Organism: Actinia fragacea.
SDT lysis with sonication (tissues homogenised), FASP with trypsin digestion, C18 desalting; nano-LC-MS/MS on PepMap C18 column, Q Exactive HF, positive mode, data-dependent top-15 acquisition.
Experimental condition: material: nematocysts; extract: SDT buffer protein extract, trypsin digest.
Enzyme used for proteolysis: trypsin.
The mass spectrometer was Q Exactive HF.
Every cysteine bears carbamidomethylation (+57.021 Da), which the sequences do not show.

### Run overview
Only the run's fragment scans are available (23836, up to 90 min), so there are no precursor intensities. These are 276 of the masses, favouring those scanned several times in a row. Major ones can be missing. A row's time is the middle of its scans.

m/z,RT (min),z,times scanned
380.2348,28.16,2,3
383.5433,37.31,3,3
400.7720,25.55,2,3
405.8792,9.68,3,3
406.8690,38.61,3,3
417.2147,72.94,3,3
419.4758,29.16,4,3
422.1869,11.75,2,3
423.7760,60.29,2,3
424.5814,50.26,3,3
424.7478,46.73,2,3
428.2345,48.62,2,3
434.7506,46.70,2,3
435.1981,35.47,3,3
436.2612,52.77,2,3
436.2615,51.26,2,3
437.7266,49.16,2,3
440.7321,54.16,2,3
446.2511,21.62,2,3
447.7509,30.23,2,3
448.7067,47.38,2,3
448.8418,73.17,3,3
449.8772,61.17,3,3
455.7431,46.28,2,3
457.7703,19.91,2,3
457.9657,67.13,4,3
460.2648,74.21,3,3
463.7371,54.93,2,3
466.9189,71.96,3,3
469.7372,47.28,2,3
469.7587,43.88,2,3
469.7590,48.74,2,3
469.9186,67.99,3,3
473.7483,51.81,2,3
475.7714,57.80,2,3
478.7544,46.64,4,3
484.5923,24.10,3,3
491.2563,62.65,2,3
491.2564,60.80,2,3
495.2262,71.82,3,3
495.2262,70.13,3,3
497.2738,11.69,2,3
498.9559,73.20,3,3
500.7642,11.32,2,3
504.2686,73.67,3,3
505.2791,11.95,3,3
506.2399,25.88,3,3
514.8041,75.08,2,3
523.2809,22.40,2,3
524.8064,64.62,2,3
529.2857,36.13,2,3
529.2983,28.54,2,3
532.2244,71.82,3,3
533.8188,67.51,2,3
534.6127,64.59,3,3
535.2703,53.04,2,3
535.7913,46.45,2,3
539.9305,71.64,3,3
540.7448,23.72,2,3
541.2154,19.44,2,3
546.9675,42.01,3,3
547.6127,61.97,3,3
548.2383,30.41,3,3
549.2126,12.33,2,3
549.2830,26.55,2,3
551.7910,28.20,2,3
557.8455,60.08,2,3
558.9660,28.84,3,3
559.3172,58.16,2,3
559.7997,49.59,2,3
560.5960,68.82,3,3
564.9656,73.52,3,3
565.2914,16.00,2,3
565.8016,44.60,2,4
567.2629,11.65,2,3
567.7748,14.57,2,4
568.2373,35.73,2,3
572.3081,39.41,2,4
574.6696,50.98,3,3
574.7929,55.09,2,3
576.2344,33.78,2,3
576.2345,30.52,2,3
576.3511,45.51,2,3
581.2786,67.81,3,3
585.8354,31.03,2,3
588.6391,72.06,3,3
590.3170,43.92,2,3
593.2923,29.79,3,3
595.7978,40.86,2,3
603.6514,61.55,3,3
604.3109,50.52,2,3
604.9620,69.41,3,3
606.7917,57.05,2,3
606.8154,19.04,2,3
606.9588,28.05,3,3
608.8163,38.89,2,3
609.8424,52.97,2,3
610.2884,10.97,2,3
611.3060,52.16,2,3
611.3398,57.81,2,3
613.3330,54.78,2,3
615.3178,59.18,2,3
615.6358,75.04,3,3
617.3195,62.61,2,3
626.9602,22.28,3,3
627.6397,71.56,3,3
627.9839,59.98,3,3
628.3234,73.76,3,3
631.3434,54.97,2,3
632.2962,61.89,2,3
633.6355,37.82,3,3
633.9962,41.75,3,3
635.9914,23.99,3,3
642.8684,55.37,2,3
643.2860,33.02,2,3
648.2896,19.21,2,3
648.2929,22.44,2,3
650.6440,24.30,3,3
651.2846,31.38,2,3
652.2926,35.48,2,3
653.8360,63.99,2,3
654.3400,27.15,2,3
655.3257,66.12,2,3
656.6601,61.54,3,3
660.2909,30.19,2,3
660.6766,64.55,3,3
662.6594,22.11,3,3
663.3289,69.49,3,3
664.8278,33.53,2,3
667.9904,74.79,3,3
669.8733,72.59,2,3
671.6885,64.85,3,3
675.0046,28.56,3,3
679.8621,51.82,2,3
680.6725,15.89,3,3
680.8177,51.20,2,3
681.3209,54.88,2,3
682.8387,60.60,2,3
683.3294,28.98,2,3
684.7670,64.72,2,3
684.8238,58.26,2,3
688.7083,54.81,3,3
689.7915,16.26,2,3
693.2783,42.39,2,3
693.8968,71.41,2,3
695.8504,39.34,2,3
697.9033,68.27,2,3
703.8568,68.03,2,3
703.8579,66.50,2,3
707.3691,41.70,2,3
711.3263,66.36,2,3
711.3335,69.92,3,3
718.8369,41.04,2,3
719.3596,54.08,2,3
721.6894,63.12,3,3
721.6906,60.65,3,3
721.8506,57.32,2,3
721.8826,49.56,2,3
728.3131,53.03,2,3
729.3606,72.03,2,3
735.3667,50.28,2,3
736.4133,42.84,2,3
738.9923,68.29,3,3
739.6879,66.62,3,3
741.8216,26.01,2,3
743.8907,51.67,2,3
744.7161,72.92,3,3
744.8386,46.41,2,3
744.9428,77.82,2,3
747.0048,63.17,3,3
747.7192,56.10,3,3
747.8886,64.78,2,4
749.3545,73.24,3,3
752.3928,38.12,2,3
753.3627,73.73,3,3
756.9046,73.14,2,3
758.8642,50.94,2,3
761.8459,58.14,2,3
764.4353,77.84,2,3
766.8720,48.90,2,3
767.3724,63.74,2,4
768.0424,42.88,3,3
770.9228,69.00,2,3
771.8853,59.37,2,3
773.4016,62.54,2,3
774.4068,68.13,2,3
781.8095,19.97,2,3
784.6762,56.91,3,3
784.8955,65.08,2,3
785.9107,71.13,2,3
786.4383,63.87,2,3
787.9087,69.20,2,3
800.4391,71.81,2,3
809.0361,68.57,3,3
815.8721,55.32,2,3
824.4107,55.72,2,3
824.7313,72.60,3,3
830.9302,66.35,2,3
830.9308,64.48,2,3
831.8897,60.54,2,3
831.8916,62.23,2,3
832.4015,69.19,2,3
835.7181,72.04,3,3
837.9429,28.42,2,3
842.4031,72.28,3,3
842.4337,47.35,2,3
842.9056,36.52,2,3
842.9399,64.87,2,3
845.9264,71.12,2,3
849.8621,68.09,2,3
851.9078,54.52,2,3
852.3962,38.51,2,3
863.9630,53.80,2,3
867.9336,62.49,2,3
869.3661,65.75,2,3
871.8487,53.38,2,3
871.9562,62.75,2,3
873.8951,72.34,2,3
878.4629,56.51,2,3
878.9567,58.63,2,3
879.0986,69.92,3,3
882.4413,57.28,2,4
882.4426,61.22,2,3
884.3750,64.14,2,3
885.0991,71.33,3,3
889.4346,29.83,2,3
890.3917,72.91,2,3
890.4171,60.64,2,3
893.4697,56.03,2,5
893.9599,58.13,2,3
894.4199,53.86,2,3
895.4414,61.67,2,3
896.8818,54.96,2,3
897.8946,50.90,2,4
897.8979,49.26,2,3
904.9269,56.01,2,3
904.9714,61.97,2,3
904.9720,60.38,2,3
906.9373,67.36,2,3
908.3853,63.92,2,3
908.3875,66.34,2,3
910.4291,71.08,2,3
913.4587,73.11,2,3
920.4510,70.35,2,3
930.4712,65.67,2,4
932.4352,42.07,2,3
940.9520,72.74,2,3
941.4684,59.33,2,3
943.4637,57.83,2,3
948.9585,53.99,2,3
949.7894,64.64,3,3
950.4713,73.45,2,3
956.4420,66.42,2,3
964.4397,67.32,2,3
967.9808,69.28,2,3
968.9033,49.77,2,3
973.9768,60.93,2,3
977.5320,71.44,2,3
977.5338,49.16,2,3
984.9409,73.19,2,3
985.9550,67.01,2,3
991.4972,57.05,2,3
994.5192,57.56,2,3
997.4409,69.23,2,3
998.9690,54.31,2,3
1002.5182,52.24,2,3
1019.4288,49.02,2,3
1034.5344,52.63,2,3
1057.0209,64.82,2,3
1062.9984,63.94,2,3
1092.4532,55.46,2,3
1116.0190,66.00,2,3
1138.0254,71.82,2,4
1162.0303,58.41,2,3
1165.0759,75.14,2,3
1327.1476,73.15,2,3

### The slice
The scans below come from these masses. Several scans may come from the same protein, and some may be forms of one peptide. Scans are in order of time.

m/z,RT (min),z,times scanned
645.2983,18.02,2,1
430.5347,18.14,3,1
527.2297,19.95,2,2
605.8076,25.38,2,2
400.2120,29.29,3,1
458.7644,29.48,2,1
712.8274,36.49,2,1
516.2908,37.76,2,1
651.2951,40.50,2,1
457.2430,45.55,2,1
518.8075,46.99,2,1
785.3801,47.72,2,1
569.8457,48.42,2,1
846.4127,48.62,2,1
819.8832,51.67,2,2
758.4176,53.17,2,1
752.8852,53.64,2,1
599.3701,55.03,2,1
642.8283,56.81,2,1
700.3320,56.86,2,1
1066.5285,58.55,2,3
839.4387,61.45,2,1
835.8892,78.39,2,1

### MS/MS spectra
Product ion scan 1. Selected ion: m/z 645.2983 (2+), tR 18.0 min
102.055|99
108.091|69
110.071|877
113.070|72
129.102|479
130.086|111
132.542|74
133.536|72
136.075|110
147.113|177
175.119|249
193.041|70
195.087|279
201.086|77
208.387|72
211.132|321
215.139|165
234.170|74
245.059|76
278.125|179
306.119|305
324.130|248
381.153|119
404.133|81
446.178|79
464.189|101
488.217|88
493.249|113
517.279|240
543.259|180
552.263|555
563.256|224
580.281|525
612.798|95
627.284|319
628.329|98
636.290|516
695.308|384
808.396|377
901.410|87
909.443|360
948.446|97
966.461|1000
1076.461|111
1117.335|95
What each peak is:
  102.055 a1
  110.071 imm(H)
  175.119 y1
  195.087 int. GH
  215.139 int. TI
  306.119 b3-H2O
  324.130 b3
  381.153 b4
  464.189 b5-H2O
  493.249 y4
  543.259 y10-H2O++
  552.263 y10++
  563.256 y5-NH3
  580.281 y5
  636.290 precursor-H2O++
  695.308 y6
  808.396 y7
  909.443 y8
  948.446 y9-H2O
  966.461 y9
Peptide: EGHGTIDSGNFR
Assignment confidence: 99%
Not ruled out: none close

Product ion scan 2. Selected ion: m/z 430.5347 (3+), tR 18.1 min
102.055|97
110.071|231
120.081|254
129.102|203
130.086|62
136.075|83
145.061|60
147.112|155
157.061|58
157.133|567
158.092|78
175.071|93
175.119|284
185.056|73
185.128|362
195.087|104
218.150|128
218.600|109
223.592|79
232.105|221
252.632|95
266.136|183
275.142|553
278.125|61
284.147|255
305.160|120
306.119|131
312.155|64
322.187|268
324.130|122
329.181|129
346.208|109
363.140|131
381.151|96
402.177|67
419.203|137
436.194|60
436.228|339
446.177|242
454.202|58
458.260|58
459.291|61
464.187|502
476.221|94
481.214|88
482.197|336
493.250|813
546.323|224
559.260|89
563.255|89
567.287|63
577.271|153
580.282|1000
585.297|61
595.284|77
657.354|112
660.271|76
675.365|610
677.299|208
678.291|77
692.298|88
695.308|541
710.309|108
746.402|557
Same neutral mass as scan 1, at another charge and at about the same time. The peaks in common include scan 1's b3, b4, y1, y4, y5 and y6.
What each peak is:
  102.055 a1
  110.071 imm(H)
  120.081 imm(F)
  145.061 int. SG
  158.092 y1-NH3
  175.119 y1
  195.087 int. GH
  305.160 y2-NH3
  306.119 b3-H2O
  322.187 y2
  324.130 b3
  363.140 b4-H2O
  381.151 b4
  419.203 y3-NH3
  436.228 y3
  454.202 a5
  464.187 b5-H2O
  476.221 y4-NH3
  482.197 b5
  493.250 y4
  563.255 y5-NH3
  567.287 a6
  577.271 b6-H2O
  580.282 y5
  595.284 b6
  677.299 y6-H2O
  692.298 b7-H2O
  695.308 y6
  710.309 b7
Peptide: EGHGTIDSGNFR
Assignment confidence: 99%
Not ruled out: none close

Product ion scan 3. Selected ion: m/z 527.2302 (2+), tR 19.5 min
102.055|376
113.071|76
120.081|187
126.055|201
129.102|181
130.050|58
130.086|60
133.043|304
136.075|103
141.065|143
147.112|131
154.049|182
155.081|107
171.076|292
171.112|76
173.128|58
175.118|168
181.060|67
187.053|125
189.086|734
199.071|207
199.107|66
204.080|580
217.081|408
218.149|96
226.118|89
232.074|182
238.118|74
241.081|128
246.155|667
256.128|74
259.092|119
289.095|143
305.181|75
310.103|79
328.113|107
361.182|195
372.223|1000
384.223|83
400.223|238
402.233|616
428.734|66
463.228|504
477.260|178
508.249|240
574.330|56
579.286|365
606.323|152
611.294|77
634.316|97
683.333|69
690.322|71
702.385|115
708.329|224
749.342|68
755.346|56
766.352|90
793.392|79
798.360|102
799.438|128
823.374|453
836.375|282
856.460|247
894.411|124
What each peak is:
  102.055 a1
  120.081 imm(F)
  175.118 y1
  189.086 a2
  199.071 b2-H2O
  217.081 b2
  246.155 y2
  328.113 b3-H2O
  361.182 y3
  508.249 y4
  579.286 y5
  690.322 y6-H2O
  708.329 y6
Peptide: ESEEAFDAR
Assignment confidence: 99%
Not ruled out: none close

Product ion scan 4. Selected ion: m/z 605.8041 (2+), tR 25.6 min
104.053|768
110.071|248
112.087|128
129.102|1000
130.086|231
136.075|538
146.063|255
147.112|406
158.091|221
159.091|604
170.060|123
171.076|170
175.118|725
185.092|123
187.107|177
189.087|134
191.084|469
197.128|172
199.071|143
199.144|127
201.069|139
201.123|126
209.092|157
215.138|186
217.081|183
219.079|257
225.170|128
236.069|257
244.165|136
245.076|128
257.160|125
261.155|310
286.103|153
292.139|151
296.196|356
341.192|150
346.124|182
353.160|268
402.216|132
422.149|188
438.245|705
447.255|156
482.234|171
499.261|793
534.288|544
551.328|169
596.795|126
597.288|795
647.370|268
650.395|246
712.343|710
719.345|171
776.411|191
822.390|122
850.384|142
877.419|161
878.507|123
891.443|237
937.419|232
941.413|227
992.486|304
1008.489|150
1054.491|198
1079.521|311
What each peak is:
  104.053 imm(M)
  112.087 imm(R-NH3)
  136.075 imm(Y)
  158.091 y1-NH3
  175.118 y1
  257.160 y2-NH3
  482.234 b4-NH3
  499.261 b4
  596.795 precursor-H2O++
  597.288 precursor-NH3++
  712.343 y6
  719.345 b6
  822.390 a7
  850.384 b7
  937.419 b8
  941.413 y8
  1054.491 y9
Peptide: RLNDYGMSVR
Assignment confidence: 99%
Not ruled out: none close
Another precursor seems to contribute: MSTDEISSVNK (2+, m/z 605.78): y1 147.112, b2 219.079, y2 261.155, y4 447.255, y5 534.288, y6 647.370, y7 776.411, y8 891.443, y9 992.486, y10 1079.521

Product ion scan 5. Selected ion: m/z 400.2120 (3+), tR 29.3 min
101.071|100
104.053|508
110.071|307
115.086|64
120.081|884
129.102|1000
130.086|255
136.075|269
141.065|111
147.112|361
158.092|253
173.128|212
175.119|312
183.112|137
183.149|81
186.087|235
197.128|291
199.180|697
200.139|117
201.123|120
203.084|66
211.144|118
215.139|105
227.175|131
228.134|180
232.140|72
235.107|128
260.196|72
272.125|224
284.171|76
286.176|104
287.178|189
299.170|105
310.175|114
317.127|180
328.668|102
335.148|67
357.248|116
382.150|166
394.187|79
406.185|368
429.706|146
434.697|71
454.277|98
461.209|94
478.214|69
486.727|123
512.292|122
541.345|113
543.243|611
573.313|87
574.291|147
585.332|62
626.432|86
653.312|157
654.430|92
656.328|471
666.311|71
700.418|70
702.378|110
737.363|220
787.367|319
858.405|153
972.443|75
What each peak is:
  104.053 imm(M)
  110.071 imm(H)
  158.092 y1-NH3
  175.119 y1
  199.180 a2
  227.175 b2
  272.125 y4++
  299.170 int. INA
  317.127 int. NAM
  328.668 y5++
  335.148 y2
  394.187 y6++
  406.185 y3
  429.706 y7++
  478.214 y8-NH3++
  486.727 y8++
  543.243 y4
  656.328 y5
  787.367 y6
  858.405 y7
  972.443 y8
Peptide: IINAMLHACR
Assignment confidence: 99%
Not ruled out: none close

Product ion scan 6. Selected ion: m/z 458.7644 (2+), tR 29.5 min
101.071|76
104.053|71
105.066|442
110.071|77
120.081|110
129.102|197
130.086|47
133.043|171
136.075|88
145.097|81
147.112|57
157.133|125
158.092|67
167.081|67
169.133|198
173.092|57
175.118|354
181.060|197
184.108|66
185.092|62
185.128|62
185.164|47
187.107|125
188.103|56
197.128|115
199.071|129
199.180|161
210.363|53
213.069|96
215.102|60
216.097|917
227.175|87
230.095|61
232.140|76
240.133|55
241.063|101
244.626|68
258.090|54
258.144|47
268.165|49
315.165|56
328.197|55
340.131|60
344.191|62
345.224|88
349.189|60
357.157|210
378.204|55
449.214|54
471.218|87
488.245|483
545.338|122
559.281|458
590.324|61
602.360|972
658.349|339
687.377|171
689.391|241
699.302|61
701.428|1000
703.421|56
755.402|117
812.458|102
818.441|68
What each peak is:
  101.071 imm(Q)
  158.092 y1-NH3
  175.118 y1
  188.103 a2
  199.071 b2-NH3
  216.097 b2
  232.140 y2
  240.133 int. GSI-H2O
  258.144 int. GSI
  315.165 b3
  328.197 y3-NH3
  345.224 y3
  545.338 y5
  602.360 y6
  701.428 y7
  812.458 y8-NH3
Peptide: SQVGSIIGR
Assignment confidence: 99%
Not ruled out: none close

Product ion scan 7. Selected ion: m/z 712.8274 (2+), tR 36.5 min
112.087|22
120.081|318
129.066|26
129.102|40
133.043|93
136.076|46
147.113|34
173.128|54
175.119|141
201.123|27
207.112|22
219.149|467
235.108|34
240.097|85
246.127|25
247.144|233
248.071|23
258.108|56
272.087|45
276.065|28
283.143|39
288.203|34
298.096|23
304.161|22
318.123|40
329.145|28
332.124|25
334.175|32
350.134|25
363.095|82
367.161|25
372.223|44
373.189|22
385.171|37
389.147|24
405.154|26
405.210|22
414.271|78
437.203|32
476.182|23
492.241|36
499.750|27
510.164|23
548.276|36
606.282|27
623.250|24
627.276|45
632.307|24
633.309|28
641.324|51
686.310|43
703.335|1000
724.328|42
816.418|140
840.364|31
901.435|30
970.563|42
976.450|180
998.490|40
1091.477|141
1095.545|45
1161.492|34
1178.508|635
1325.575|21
What each peak is:
  112.087 imm(R-NH3)
  120.081 imm(F)
  133.043 imm(C(cam))
  175.119 y1
  207.112 int. FS-CO
  219.149 a2
  235.108 int. FS
  247.144 b2
  248.071 int. DC-CO
  276.065 int. DC
  304.161 y2
  332.124 int. FSD-H2O
  334.175 b3
  350.134 int. FSD
  363.095 int. SDC
  389.147 int. DCL
  405.210 y3
  476.182 int. SDCL
  492.241 y4
  510.164 int. FSDC
  606.282 y5
  686.310 y6-NH3
  703.335 y6
  816.418 y7
  976.450 y8
  1091.477 y9
  1161.492 y10-NH3
  1178.508 y10
  1325.575 y11
Peptide: VFSDCLPNSTER
Assignment confidence: 99%
Not ruled out: none close

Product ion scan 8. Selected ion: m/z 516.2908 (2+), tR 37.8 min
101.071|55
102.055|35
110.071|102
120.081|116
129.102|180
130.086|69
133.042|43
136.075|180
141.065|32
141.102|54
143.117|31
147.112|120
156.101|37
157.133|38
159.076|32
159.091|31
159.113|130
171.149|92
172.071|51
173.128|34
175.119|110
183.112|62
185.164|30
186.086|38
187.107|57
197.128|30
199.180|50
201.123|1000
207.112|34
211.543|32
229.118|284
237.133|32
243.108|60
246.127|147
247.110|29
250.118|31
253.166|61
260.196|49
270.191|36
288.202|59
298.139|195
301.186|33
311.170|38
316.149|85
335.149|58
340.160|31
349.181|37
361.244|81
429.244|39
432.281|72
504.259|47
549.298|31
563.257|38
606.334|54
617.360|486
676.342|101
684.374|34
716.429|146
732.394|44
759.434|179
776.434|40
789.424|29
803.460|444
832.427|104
What each peak is:
  101.071 imm(Q)
  129.102 y1-H2O
  130.086 y1-NH3
  147.112 y1
  159.113 int. SV-CO
  186.086 int. GQ
  187.107 int. SV
  201.123 a2
  229.118 b2
  260.196 y2
  298.139 b3-H2O
  316.149 b3
  361.244 y3
  432.281 y4
  617.360 y6
  716.429 y7
  803.460 y8
Peptide: DLSVGQATLK
Assignment confidence: 99%
Not ruled out: none close

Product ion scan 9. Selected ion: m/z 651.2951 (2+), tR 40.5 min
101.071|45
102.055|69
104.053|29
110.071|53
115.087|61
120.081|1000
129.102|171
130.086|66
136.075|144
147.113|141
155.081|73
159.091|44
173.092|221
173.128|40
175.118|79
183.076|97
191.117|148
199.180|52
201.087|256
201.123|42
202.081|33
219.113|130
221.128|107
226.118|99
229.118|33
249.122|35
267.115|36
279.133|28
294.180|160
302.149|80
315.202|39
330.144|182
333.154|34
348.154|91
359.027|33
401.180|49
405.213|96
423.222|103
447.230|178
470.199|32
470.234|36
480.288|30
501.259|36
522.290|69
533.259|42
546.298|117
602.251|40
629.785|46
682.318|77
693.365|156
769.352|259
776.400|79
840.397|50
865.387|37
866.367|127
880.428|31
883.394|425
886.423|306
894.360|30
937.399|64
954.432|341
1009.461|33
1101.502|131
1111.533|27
What each peak is:
  102.055 a1
  120.081 imm(F)
  129.102 y1-H2O
  130.086 y1-NH3
  147.113 y1
  173.092 a2
  183.076 b2-H2O
  191.117 int. AF-CO
  201.087 b2
  201.123 int. VE-CO
  202.081 int. NS
  219.113 int. AF
  229.118 int. VE
  294.180 y2
  330.144 b3-H2O
  333.154 y5-NH3++
  348.154 b3
  401.180 b4-H2O
  405.213 y3-H2O
  423.222 y3
  522.290 y4
  602.251 b6-H2O
  682.318 y5
  769.352 y6
  865.387 y7-H2O
  866.367 y7-NH3
  883.394 y7
  937.399 y8-NH3
  954.432 y8
  1101.502 y9
Peptide: EAFANSCVEFK
Assignment confidence: 99%
Not ruled out: none close

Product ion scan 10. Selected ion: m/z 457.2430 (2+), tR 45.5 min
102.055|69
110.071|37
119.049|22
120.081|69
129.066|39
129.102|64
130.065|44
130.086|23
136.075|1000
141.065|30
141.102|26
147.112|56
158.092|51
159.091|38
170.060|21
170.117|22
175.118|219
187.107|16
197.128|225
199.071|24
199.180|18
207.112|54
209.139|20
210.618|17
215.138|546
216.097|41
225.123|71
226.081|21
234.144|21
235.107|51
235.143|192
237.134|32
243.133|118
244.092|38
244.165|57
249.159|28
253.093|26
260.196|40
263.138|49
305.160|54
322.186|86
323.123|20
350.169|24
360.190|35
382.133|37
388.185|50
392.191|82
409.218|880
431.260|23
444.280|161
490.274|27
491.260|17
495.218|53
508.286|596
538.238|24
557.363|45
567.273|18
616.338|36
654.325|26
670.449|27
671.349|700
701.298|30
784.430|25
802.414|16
What each peak is:
  102.055 a1
  120.081 imm(F)
  136.075 imm(Y)
  158.092 y1-NH3
  175.118 y1
  187.107 int. VS
  207.112 int. SF-CO
  215.138 a2
  225.123 b2-H2O
  235.107 int. SF
  235.143 int. YV-CO
  243.133 b2
  263.138 int. YV
  305.160 y2-NH3
  322.186 y2
  350.169 int. YVS
  388.185 b3-H2O
  392.191 y3-NH3
  409.218 y3
  490.274 y4-H2O
  491.260 y4-NH3
  508.286 y4
  654.325 y5-NH3
  671.349 y5
  784.430 y6
Peptide: ELYVSFR
Assignment confidence: 99%
Not ruled out: none close

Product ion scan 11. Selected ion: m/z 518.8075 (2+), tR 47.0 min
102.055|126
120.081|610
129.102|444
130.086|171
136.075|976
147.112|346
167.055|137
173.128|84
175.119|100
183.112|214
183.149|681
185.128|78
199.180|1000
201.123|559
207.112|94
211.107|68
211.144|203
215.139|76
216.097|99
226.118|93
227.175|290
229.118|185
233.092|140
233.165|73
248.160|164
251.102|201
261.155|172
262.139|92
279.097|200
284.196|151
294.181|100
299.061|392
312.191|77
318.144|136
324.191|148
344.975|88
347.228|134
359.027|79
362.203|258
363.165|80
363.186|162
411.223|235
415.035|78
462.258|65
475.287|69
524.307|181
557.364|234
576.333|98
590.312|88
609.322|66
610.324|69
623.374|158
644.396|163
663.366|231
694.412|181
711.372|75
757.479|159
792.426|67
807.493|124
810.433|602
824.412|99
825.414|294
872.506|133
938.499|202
What each peak is:
  120.081 imm(F)
  129.102 y1-H2O
  130.086 y1-NH3
  147.112 y1
  199.180 a2
  227.175 b2
  261.155 y2
  362.203 y3
  462.258 y8++
  475.287 y4
  576.333 y5
  663.366 y6
  792.426 y7-H2O
  810.433 y7
Peptide: LIFSTITNK
Assignment confidence: 99%
Not ruled out: none close

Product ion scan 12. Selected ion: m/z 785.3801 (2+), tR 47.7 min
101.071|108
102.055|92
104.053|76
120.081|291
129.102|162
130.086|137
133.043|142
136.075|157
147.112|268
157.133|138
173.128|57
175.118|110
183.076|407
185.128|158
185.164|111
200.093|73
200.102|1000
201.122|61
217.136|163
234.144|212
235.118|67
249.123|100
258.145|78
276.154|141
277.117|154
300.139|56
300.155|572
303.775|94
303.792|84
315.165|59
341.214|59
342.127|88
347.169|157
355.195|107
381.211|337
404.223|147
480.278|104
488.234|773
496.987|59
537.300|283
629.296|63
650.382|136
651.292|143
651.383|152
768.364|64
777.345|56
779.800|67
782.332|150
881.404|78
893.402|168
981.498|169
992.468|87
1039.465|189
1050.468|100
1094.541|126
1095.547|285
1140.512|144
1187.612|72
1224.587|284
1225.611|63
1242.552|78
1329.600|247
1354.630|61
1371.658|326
What each peak is:
  101.071 imm(Q)
  102.055 imm(E)
  120.081 imm(F)
  129.102 y1-H2O
  130.086 y1-NH3
  147.112 y1
  183.076 b2-NH3
  200.102 b2
  234.144 y2
  347.169 b3
  381.211 y3
  480.278 y4
  537.300 y5
  650.382 y6
  1094.541 y10
Peptide: AQFENSNEIGVFSK
Assignment confidence: 99%
Not ruled out: none close
Another precursor seems to contribute: LADMTGTVMYPDEK (2+, m/z 785.86): b2 185.128, y2 276.154, b3 300.155, y4 488.234, y5 651.292, y6 782.332, y7 881.404, y9 1039.465, y10 1140.512

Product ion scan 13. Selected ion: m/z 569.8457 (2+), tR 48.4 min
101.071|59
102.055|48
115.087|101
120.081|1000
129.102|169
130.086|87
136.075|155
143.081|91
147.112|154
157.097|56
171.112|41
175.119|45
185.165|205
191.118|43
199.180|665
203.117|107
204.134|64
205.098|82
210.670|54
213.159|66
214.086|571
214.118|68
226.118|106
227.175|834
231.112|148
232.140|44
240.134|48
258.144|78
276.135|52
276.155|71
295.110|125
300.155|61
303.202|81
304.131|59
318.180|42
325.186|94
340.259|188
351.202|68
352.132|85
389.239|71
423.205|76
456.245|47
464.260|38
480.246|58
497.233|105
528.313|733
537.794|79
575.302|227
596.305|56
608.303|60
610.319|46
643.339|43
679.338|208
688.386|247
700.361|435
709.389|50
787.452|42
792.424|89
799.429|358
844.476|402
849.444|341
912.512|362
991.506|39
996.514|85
What each peak is:
  101.071 imm(Q)
  129.102 y1-H2O
  130.086 y1-NH3
  147.112 y1
  199.180 a2
  204.134 y2
  227.175 b2
  303.202 y3
  325.186 int. PQV
  340.259 b3
  528.313 y5
  643.339 y6
  700.361 y7
  799.429 y8
  912.512 y9
Peptide: ILLVGDPQVGK
Assignment confidence: 99%
Not ruled out: none close
Another precursor seems to contribute: AAFGLAQEGFK (2+, m/z 569.80): b2 143.081, y3 351.202, y4 480.246, y5 608.303, y6 679.338, y7 792.424, y8 849.444, y9 996.514

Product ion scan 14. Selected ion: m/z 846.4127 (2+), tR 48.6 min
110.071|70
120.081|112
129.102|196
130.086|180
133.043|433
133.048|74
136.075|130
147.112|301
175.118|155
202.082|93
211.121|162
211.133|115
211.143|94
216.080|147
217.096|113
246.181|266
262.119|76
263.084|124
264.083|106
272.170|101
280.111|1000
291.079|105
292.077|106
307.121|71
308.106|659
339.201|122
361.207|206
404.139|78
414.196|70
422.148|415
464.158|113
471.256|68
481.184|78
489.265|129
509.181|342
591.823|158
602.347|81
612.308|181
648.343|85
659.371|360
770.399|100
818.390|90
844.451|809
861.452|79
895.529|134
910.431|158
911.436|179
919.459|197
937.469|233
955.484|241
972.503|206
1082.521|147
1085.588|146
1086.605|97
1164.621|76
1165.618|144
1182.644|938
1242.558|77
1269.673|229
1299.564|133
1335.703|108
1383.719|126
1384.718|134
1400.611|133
What each peak is:
  120.081 imm(F)
  129.102 y1-H2O
  130.086 y1-NH3
  133.043 a1
  147.112 y1
  202.082 int. NS
  211.143 int. PL
  246.181 y2
  262.119 int. FN
  280.111 a2
  308.106 b2
  339.201 int. PLQ
  361.207 y3
  404.139 b3-H2O
  414.196 int. GLQD
  422.148 b3
  471.256 y4-H2O
  481.184 a4
  489.265 y4
  509.181 b4
  591.823 y11++
  602.347 y5
  659.371 y6
  770.399 y7-NH3
  844.451 y8
  955.484 y9-NH3
  972.503 y9
  1085.588 y10
  1165.618 y11-NH3
  1182.644 y11
  1269.673 y12
  1383.719 y13
  1384.718 y13 iso1
Peptide: CFNSPLQGQGLQDVK selected as M+1
Assignment confidence: 99%
Not ruled out: none close

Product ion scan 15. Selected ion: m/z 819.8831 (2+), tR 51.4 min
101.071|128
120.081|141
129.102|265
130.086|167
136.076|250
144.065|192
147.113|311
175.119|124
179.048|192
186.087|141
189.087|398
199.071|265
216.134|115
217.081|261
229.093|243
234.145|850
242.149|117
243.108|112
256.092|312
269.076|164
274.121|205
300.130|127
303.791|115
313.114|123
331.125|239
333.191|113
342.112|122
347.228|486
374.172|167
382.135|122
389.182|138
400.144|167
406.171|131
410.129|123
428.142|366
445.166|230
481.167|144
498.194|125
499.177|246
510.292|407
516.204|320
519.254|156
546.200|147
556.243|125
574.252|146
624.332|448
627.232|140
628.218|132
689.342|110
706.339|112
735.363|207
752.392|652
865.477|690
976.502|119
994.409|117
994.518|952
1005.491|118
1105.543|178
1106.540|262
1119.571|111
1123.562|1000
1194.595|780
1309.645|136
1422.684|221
What each peak is:
  101.071 imm(Q)
  129.102 y1-H2O
  130.086 y1-NH3
  136.076 imm(Y)
  147.113 y1
  186.087 int. NA
  189.087 a2
  199.071 b2-H2O
  216.134 y2-H2O
  217.081 b2
  229.093 int. GGN
  234.145 y2
  242.149 int. LQ
  243.108 int. QN
  256.092 b3-H2O
  300.130 int. GGNA
  313.114 b4-H2O
  331.125 b4
  347.228 y3
  406.171 int. QNY
  428.142 b5-NH3
  445.166 b5
  498.194 b6-H2O
  499.177 b6-NH3
  510.292 y4
  516.204 b6
  519.254 int. LQNY
  624.332 y5
  627.232 b7-H2O
  628.218 b7-NH3
  735.363 y6-NH3
  752.392 y6
  865.477 y7
  976.502 y8-H2O
  994.518 y8
  1105.543 y9-H2O
  1106.540 y9-NH3
  1123.562 y9
  1194.595 y10
  1422.684 y13
Peptide: DTGGNAEELQNYLSK
Assignment confidence: 99%
Not ruled out: none close

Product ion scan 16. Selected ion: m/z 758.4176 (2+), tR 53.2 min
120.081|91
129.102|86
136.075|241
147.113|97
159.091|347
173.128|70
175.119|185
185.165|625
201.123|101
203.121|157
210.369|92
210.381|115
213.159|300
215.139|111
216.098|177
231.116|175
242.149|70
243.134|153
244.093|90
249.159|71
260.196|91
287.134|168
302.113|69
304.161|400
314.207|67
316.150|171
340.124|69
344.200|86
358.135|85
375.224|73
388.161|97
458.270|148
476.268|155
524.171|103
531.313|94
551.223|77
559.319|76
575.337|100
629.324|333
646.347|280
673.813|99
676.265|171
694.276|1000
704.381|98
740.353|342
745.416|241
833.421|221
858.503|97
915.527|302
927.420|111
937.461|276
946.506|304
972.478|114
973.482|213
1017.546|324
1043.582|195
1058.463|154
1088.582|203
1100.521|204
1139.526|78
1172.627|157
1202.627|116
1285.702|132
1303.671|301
What each peak is:
  129.102 y1-H2O
  147.113 y1
  185.165 a2
  213.159 b2
  287.134 int. TNA
  314.207 b3
  316.150 int. EVS
  476.268 y4
  575.337 y5
  704.381 y6
  833.421 y7
  946.506 y8
  1017.546 y9
  1088.582 y10
  1202.627 y11
  1303.671 y12
Peptide: VITNAALEEVSLEK
Assignment confidence: 98%
Not ruled out: none close
Another precursor seems to contribute: GGDWYYQDGVDIK (2+, m/z 758.34): y2 260.196, y3 375.224, y5 531.313, y8 937.461, y9 1100.521

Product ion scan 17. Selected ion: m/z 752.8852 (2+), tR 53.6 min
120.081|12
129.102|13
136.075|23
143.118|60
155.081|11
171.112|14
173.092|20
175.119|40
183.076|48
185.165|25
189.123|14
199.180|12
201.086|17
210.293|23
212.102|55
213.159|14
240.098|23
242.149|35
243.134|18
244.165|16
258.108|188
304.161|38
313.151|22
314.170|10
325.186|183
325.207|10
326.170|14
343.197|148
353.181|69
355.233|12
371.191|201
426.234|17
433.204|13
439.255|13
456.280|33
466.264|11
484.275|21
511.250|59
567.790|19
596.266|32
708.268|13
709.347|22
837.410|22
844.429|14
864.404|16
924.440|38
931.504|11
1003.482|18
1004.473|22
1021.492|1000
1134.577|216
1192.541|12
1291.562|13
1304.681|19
What each peak is:
  136.075 imm(Y)
  143.118 int. GI-CO
  171.112 int. GI
  173.092 a2
  175.119 y1
  183.076 b2-H2O
  201.086 b2
  240.098 b3-H2O
  242.149 int. QI
  258.108 b3
  304.161 y2
  313.151 int. PSQ
  343.197 a4
  353.181 b4-H2O
  355.233 int. AGII
  371.191 b4
  426.234 int. IPSQ
  433.204 y3
  456.280 a5
  466.264 b5-H2O
  484.275 b5
  511.250 y8++
  567.790 y9++
  596.266 y4
  709.347 y5
  837.410 y6
  924.440 y7
  1003.482 y8-H2O
  1004.473 y8-NH3
  1021.492 y8
  1134.577 y9
  1304.681 y11
Peptide: EAGIIPSQIYEER
Assignment confidence: 99%
Not ruled out: none close

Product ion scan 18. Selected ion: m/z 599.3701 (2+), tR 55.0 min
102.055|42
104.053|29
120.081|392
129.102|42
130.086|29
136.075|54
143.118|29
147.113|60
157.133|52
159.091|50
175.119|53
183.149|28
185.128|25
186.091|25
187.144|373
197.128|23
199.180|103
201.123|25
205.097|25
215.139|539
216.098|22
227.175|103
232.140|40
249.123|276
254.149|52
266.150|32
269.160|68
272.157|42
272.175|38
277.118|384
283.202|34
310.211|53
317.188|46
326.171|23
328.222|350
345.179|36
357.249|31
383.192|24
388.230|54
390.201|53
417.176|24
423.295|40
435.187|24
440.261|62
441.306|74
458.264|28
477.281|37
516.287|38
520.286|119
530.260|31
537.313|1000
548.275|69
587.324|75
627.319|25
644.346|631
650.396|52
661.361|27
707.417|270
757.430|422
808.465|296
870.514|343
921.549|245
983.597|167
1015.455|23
What each peak is:
  175.119 y1
  187.144 a2
  197.128 b2-H2O
  199.180 int. LI-CO
  215.139 b2
  227.175 int. LI
  232.140 y2
  310.211 b3-H2O
  328.222 b3
  388.230 y4
  423.295 b4-H2O
  441.306 b4
  516.287 y5
  587.324 y6
  627.319 y7-NH3
  644.346 y7
  757.430 y8
  870.514 y9
  983.597 y10
Peptide: TLILIGAQGVGR
Assignment confidence: 99%
Not ruled out: none close

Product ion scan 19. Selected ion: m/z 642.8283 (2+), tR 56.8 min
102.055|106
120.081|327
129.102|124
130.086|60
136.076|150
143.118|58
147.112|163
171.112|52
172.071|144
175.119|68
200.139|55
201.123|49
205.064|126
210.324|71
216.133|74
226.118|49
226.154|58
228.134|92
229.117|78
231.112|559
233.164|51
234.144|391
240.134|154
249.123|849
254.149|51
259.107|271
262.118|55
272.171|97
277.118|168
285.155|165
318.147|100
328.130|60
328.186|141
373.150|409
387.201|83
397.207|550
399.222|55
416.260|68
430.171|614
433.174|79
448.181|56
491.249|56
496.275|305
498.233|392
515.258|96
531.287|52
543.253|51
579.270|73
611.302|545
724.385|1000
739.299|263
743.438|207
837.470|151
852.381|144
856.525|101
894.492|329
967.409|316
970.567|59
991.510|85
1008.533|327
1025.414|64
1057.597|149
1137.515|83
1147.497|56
What each peak is:
  102.055 a1
  120.081 imm(F)
  129.102 y1-H2O
  130.086 y1-NH3
  136.076 imm(Y)
  143.118 int. GI-CO
  147.112 y1
  171.112 int. GI
  172.071 int. NG
  201.123 int. ID-CO
  216.133 y2-H2O
  229.117 int. ID
  234.144 y2
  249.123 a2
  259.107 b2-H2O
  262.118 int. FN
  277.118 b2
  285.155 int. NGI
  328.186 int. IDV
  373.150 b3-H2O
  397.207 y3
  399.222 int. GIID
  430.171 b4-H2O
  448.181 b4
  491.249 int. IDVY
  496.275 y4
  543.253 b5-H2O
  611.302 y5
  724.385 y6
  837.470 y7
  894.492 y8
  991.510 y9-NH3
  1008.533 y9
Peptide: EFNGIIDVYSK
Assignment confidence: 99%
Not ruled out: none close

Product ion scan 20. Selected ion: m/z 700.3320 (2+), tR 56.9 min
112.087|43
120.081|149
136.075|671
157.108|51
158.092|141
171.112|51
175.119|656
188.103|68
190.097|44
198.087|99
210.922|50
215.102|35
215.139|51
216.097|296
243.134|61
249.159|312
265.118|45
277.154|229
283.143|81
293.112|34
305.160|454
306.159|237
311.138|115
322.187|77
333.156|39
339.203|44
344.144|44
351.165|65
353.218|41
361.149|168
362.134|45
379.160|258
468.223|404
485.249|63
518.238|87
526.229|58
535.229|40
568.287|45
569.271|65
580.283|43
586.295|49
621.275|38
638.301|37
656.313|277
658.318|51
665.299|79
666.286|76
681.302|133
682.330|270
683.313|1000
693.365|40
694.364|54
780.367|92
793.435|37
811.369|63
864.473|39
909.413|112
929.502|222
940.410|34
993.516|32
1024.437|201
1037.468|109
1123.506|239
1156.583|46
What each peak is:
  112.087 imm(R-NH3)
  136.075 imm(Y)
  157.108 y1-H2O
  158.092 y1-NH3
  175.119 y1
  249.159 a2
  277.154 b2
  306.159 y2
  344.144 int. VDE
  518.238 y4
  681.302 y5
  780.367 y6
  909.413 y7
  1024.437 y8
  1123.506 y9
Peptide: YLVDEVYPDMR
Assignment confidence: 99%
Not ruled out: none close

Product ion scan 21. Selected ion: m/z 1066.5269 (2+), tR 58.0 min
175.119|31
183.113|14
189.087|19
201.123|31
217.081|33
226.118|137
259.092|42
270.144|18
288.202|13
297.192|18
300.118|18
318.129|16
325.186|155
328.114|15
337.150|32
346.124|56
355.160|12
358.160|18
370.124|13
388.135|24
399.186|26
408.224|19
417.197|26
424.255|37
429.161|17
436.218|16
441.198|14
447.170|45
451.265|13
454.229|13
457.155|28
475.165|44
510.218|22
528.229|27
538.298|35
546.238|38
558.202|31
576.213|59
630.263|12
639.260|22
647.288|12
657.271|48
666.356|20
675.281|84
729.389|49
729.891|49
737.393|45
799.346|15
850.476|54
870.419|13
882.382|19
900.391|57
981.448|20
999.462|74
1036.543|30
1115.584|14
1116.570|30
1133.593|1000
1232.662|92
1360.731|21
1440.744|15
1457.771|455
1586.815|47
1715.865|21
What each peak is: none made
Peptide: no reliable match

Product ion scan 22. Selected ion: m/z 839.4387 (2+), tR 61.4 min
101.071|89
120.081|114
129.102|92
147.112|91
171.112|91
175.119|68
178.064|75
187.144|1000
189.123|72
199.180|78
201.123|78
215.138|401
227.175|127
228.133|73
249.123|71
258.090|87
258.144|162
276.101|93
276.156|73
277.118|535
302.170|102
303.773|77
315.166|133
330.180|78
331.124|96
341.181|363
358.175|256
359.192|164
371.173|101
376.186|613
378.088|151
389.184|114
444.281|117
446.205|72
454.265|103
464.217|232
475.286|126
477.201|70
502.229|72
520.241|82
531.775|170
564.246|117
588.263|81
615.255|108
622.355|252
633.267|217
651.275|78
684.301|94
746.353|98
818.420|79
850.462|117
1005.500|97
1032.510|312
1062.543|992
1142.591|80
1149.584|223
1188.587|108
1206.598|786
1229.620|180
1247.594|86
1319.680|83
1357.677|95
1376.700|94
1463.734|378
What each peak is:
  101.071 imm(Q)
  120.081 imm(F)
  129.102 y1-H2O
  147.112 y1
  171.112 int. GL
  187.144 a2
  201.123 int. IS
  215.138 b2
  228.133 int. GLG
  258.144 int. ISG
  302.170 b3
  315.166 int. SGLG
  341.181 b4-H2O
  358.175 int. EVF-H2O
  359.192 b4
  376.186 int. EVF
  454.265 b5-H2O
  475.286 y4
  531.775 y9++
  588.263 int. PDEVF
  622.355 y5
  850.462 y7
  1062.543 y9
  1149.584 y10
  1188.587 y11-H2O
  1206.598 y11
  1319.680 y12
  1376.700 y13
  1463.734 y14
Peptide: TISGLGSPDEVFQTVK
Assignment confidence: 99%
Not ruled out: none close

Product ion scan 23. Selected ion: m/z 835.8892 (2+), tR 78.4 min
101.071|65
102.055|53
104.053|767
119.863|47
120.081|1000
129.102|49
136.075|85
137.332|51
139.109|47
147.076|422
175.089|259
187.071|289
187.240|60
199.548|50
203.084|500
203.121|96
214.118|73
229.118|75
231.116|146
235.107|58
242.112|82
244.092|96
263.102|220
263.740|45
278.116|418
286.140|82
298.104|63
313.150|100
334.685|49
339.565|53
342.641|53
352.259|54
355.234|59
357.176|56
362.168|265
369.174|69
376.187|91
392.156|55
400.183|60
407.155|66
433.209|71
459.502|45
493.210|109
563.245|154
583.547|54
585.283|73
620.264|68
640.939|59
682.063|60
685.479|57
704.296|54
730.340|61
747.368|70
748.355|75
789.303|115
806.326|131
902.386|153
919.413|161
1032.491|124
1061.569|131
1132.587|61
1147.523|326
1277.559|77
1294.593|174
What each peak is:
  102.055 imm(E)
  104.053 imm(M)
  120.081 imm(F)
  136.075 imm(Y)
  147.076 y2
  175.089 int. MA-CO
  187.071 b2
  203.084 int. MA
  203.121 int. VM-CO
  214.118 int. VN
  229.118 int. EV
  231.116 int. VM
  235.107 int. DF-CO
  244.092 int. NE
  263.102 int. DF
  278.116 y3
  286.140 b3
  357.176 int. NEL
  362.168 int. DFV
  376.187 int. IDF
  392.156 int. NYN
  400.183 b4
  407.155 int. YNE
  493.210 int. DFVM
  563.245 b5
  789.303 b7-NH3
  806.326 b7
  902.386 b8-NH3
  919.413 b8
  1032.491 b9
  1147.523 b10
  1277.559 b11-NH3
  1294.593 b11
Peptide: GEVNYNELIDFVMAG
Assignment confidence: 99%
Not ruled out: none close

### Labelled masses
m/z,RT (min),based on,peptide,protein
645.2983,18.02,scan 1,EGHGTIDSGNFR,Myosin-2 essential light chain-like (A0A6P8J4P7)
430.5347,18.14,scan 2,EGHGTIDSGNFR,Myosin-2 essential light chain-like (A0A6P8J4P7)
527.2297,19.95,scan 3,ESEEAFDAR,"Cytochrome c oxidase subunit 5A, mitochondrial (A0A6P8GZ86)"
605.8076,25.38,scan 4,RLNDYGMSVR,"Cytochrome c oxidase subunit 5A, mitochondrial (A0A6P8GZ86)"
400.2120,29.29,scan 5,IINAMLHACR,"Cytochrome c oxidase subunit 5A, mitochondrial (A0A6P8GZ86)"
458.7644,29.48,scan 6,SQVGSIIGR,Heterogeneous nuclear ribonucleoprotein K-like (A0A6P8HZM3)
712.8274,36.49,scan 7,VFSDCLPNSTER,Heterogeneous nuclear ribonucleoprotein K-like (A0A6P8HZM3)
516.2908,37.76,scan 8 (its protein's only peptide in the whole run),DLSVGQATLK,Mucin-like protein (A0A6P8HV41) (rests on one peptide)
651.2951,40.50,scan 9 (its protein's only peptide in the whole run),EAFANSCVEFK,Uncharacterized protein LOC116307614 (A0A6P8J7D1) (rests on one peptide)
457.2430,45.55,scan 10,ELYVSFR,ADP/ATP translocase (A0A6P8I8U9)
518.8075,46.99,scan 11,LIFSTITNK,26S proteasome regulatory subunit 6B (A0A6P8IRN0)
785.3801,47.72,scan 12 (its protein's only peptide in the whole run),AQFENSNEIGVFSK,Eukaryotic translation initiation factor 6 (A0A6P8HKQ6) (rests on one peptide)
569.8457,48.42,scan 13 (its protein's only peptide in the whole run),ILLVGDPQVGK,Mitochondrial Rho GTPase (A0A6P8IPL1) (rests on one peptide)
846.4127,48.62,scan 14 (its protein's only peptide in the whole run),CFNSPLQGQGLQDVK selected as M+1,Mitochondrial Rho GTPase (A0A6P8IPL1) (rests on one peptide)
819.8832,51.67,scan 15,DTGGNAEELQNYLSK,MAGUK p55 subfamily member 6-like isoform X1 (A0A6P8HW41)
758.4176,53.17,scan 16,VITNAALEEVSLEK,Uncharacterized protein LOC116299189 (A0A6P8ICU6)
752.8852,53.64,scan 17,EAGIIPSQIYEER,MAGUK p55 subfamily member 6-like isoform X1 (A0A6P8HW41)
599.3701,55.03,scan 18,TLILIGAQGVGR,MAGUK p55 subfamily member 6-like isoform X1 (A0A6P8HW41)
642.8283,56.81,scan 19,EFNGIIDVYSK,ADP/ATP translocase (A0A6P8I8U9)
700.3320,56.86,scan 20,YLVDEVYPDMR,Uncharacterized protein LOC116307162 (A0A6P8J5H2)
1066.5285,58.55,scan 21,unknown,-
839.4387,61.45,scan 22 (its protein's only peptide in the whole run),TISGLGSPDEVFQTVK,UMP-CMP kinase (A0A6P8I6Z7) (rests on one peptide)
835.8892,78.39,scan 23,GEVNYNELIDFVMAG,Myosin-2 essential light chain-like (A0A6P8J4P7)

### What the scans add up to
- Scans 1, 2 and 23: 2 peptides of Myosin-2 essential light chain-like (LOC116306524, A0A6P8J4P7, Actinia tenebrosa). These scans cover residues 94-105 and 134-148 of its 148 residues.
- Scans 3, 4 and 5: 3 peptides of Cytochrome c oxidase subunit 5A, mitochondrial (LOC116286447, A0A6P8GZ86, Actinia tenebrosa). These scans cover residues 34-42 and 75-94 of its 136 residues.
- Scans 6 and 7: 2 peptides of Heterogeneous nuclear ribonucleoprotein K-like (LOC116294627, A0A6P8HZM3, Actinia tenebrosa). These scans cover residues 148-156 and 174-185 of its 403 residues.
- Scans 10 and 19: 2 peptides of ADP/ATP translocase (LOC116300298, A0A6P8I8U9, Actinia tenebrosa). These scans cover residues 94-104 and 233-239 of its 244 residues.
- Scans 13 and 14: 2 peptides of Mitochondrial Rho GTPase (LOC116303412, A0A6P8IPL1, Actinia tenebrosa). These scans cover residues 8-18 and 218-232 of its 660 residues.
- Scans 15, 17 and 18: 3 peptides of MAGUK p55 subfamily member 6-like isoform X1 (LOC116295784, A0A6P8HW41, Actinia tenebrosa). These scans cover residues 194-208, 282-294 and 349-360 of its 549 residues.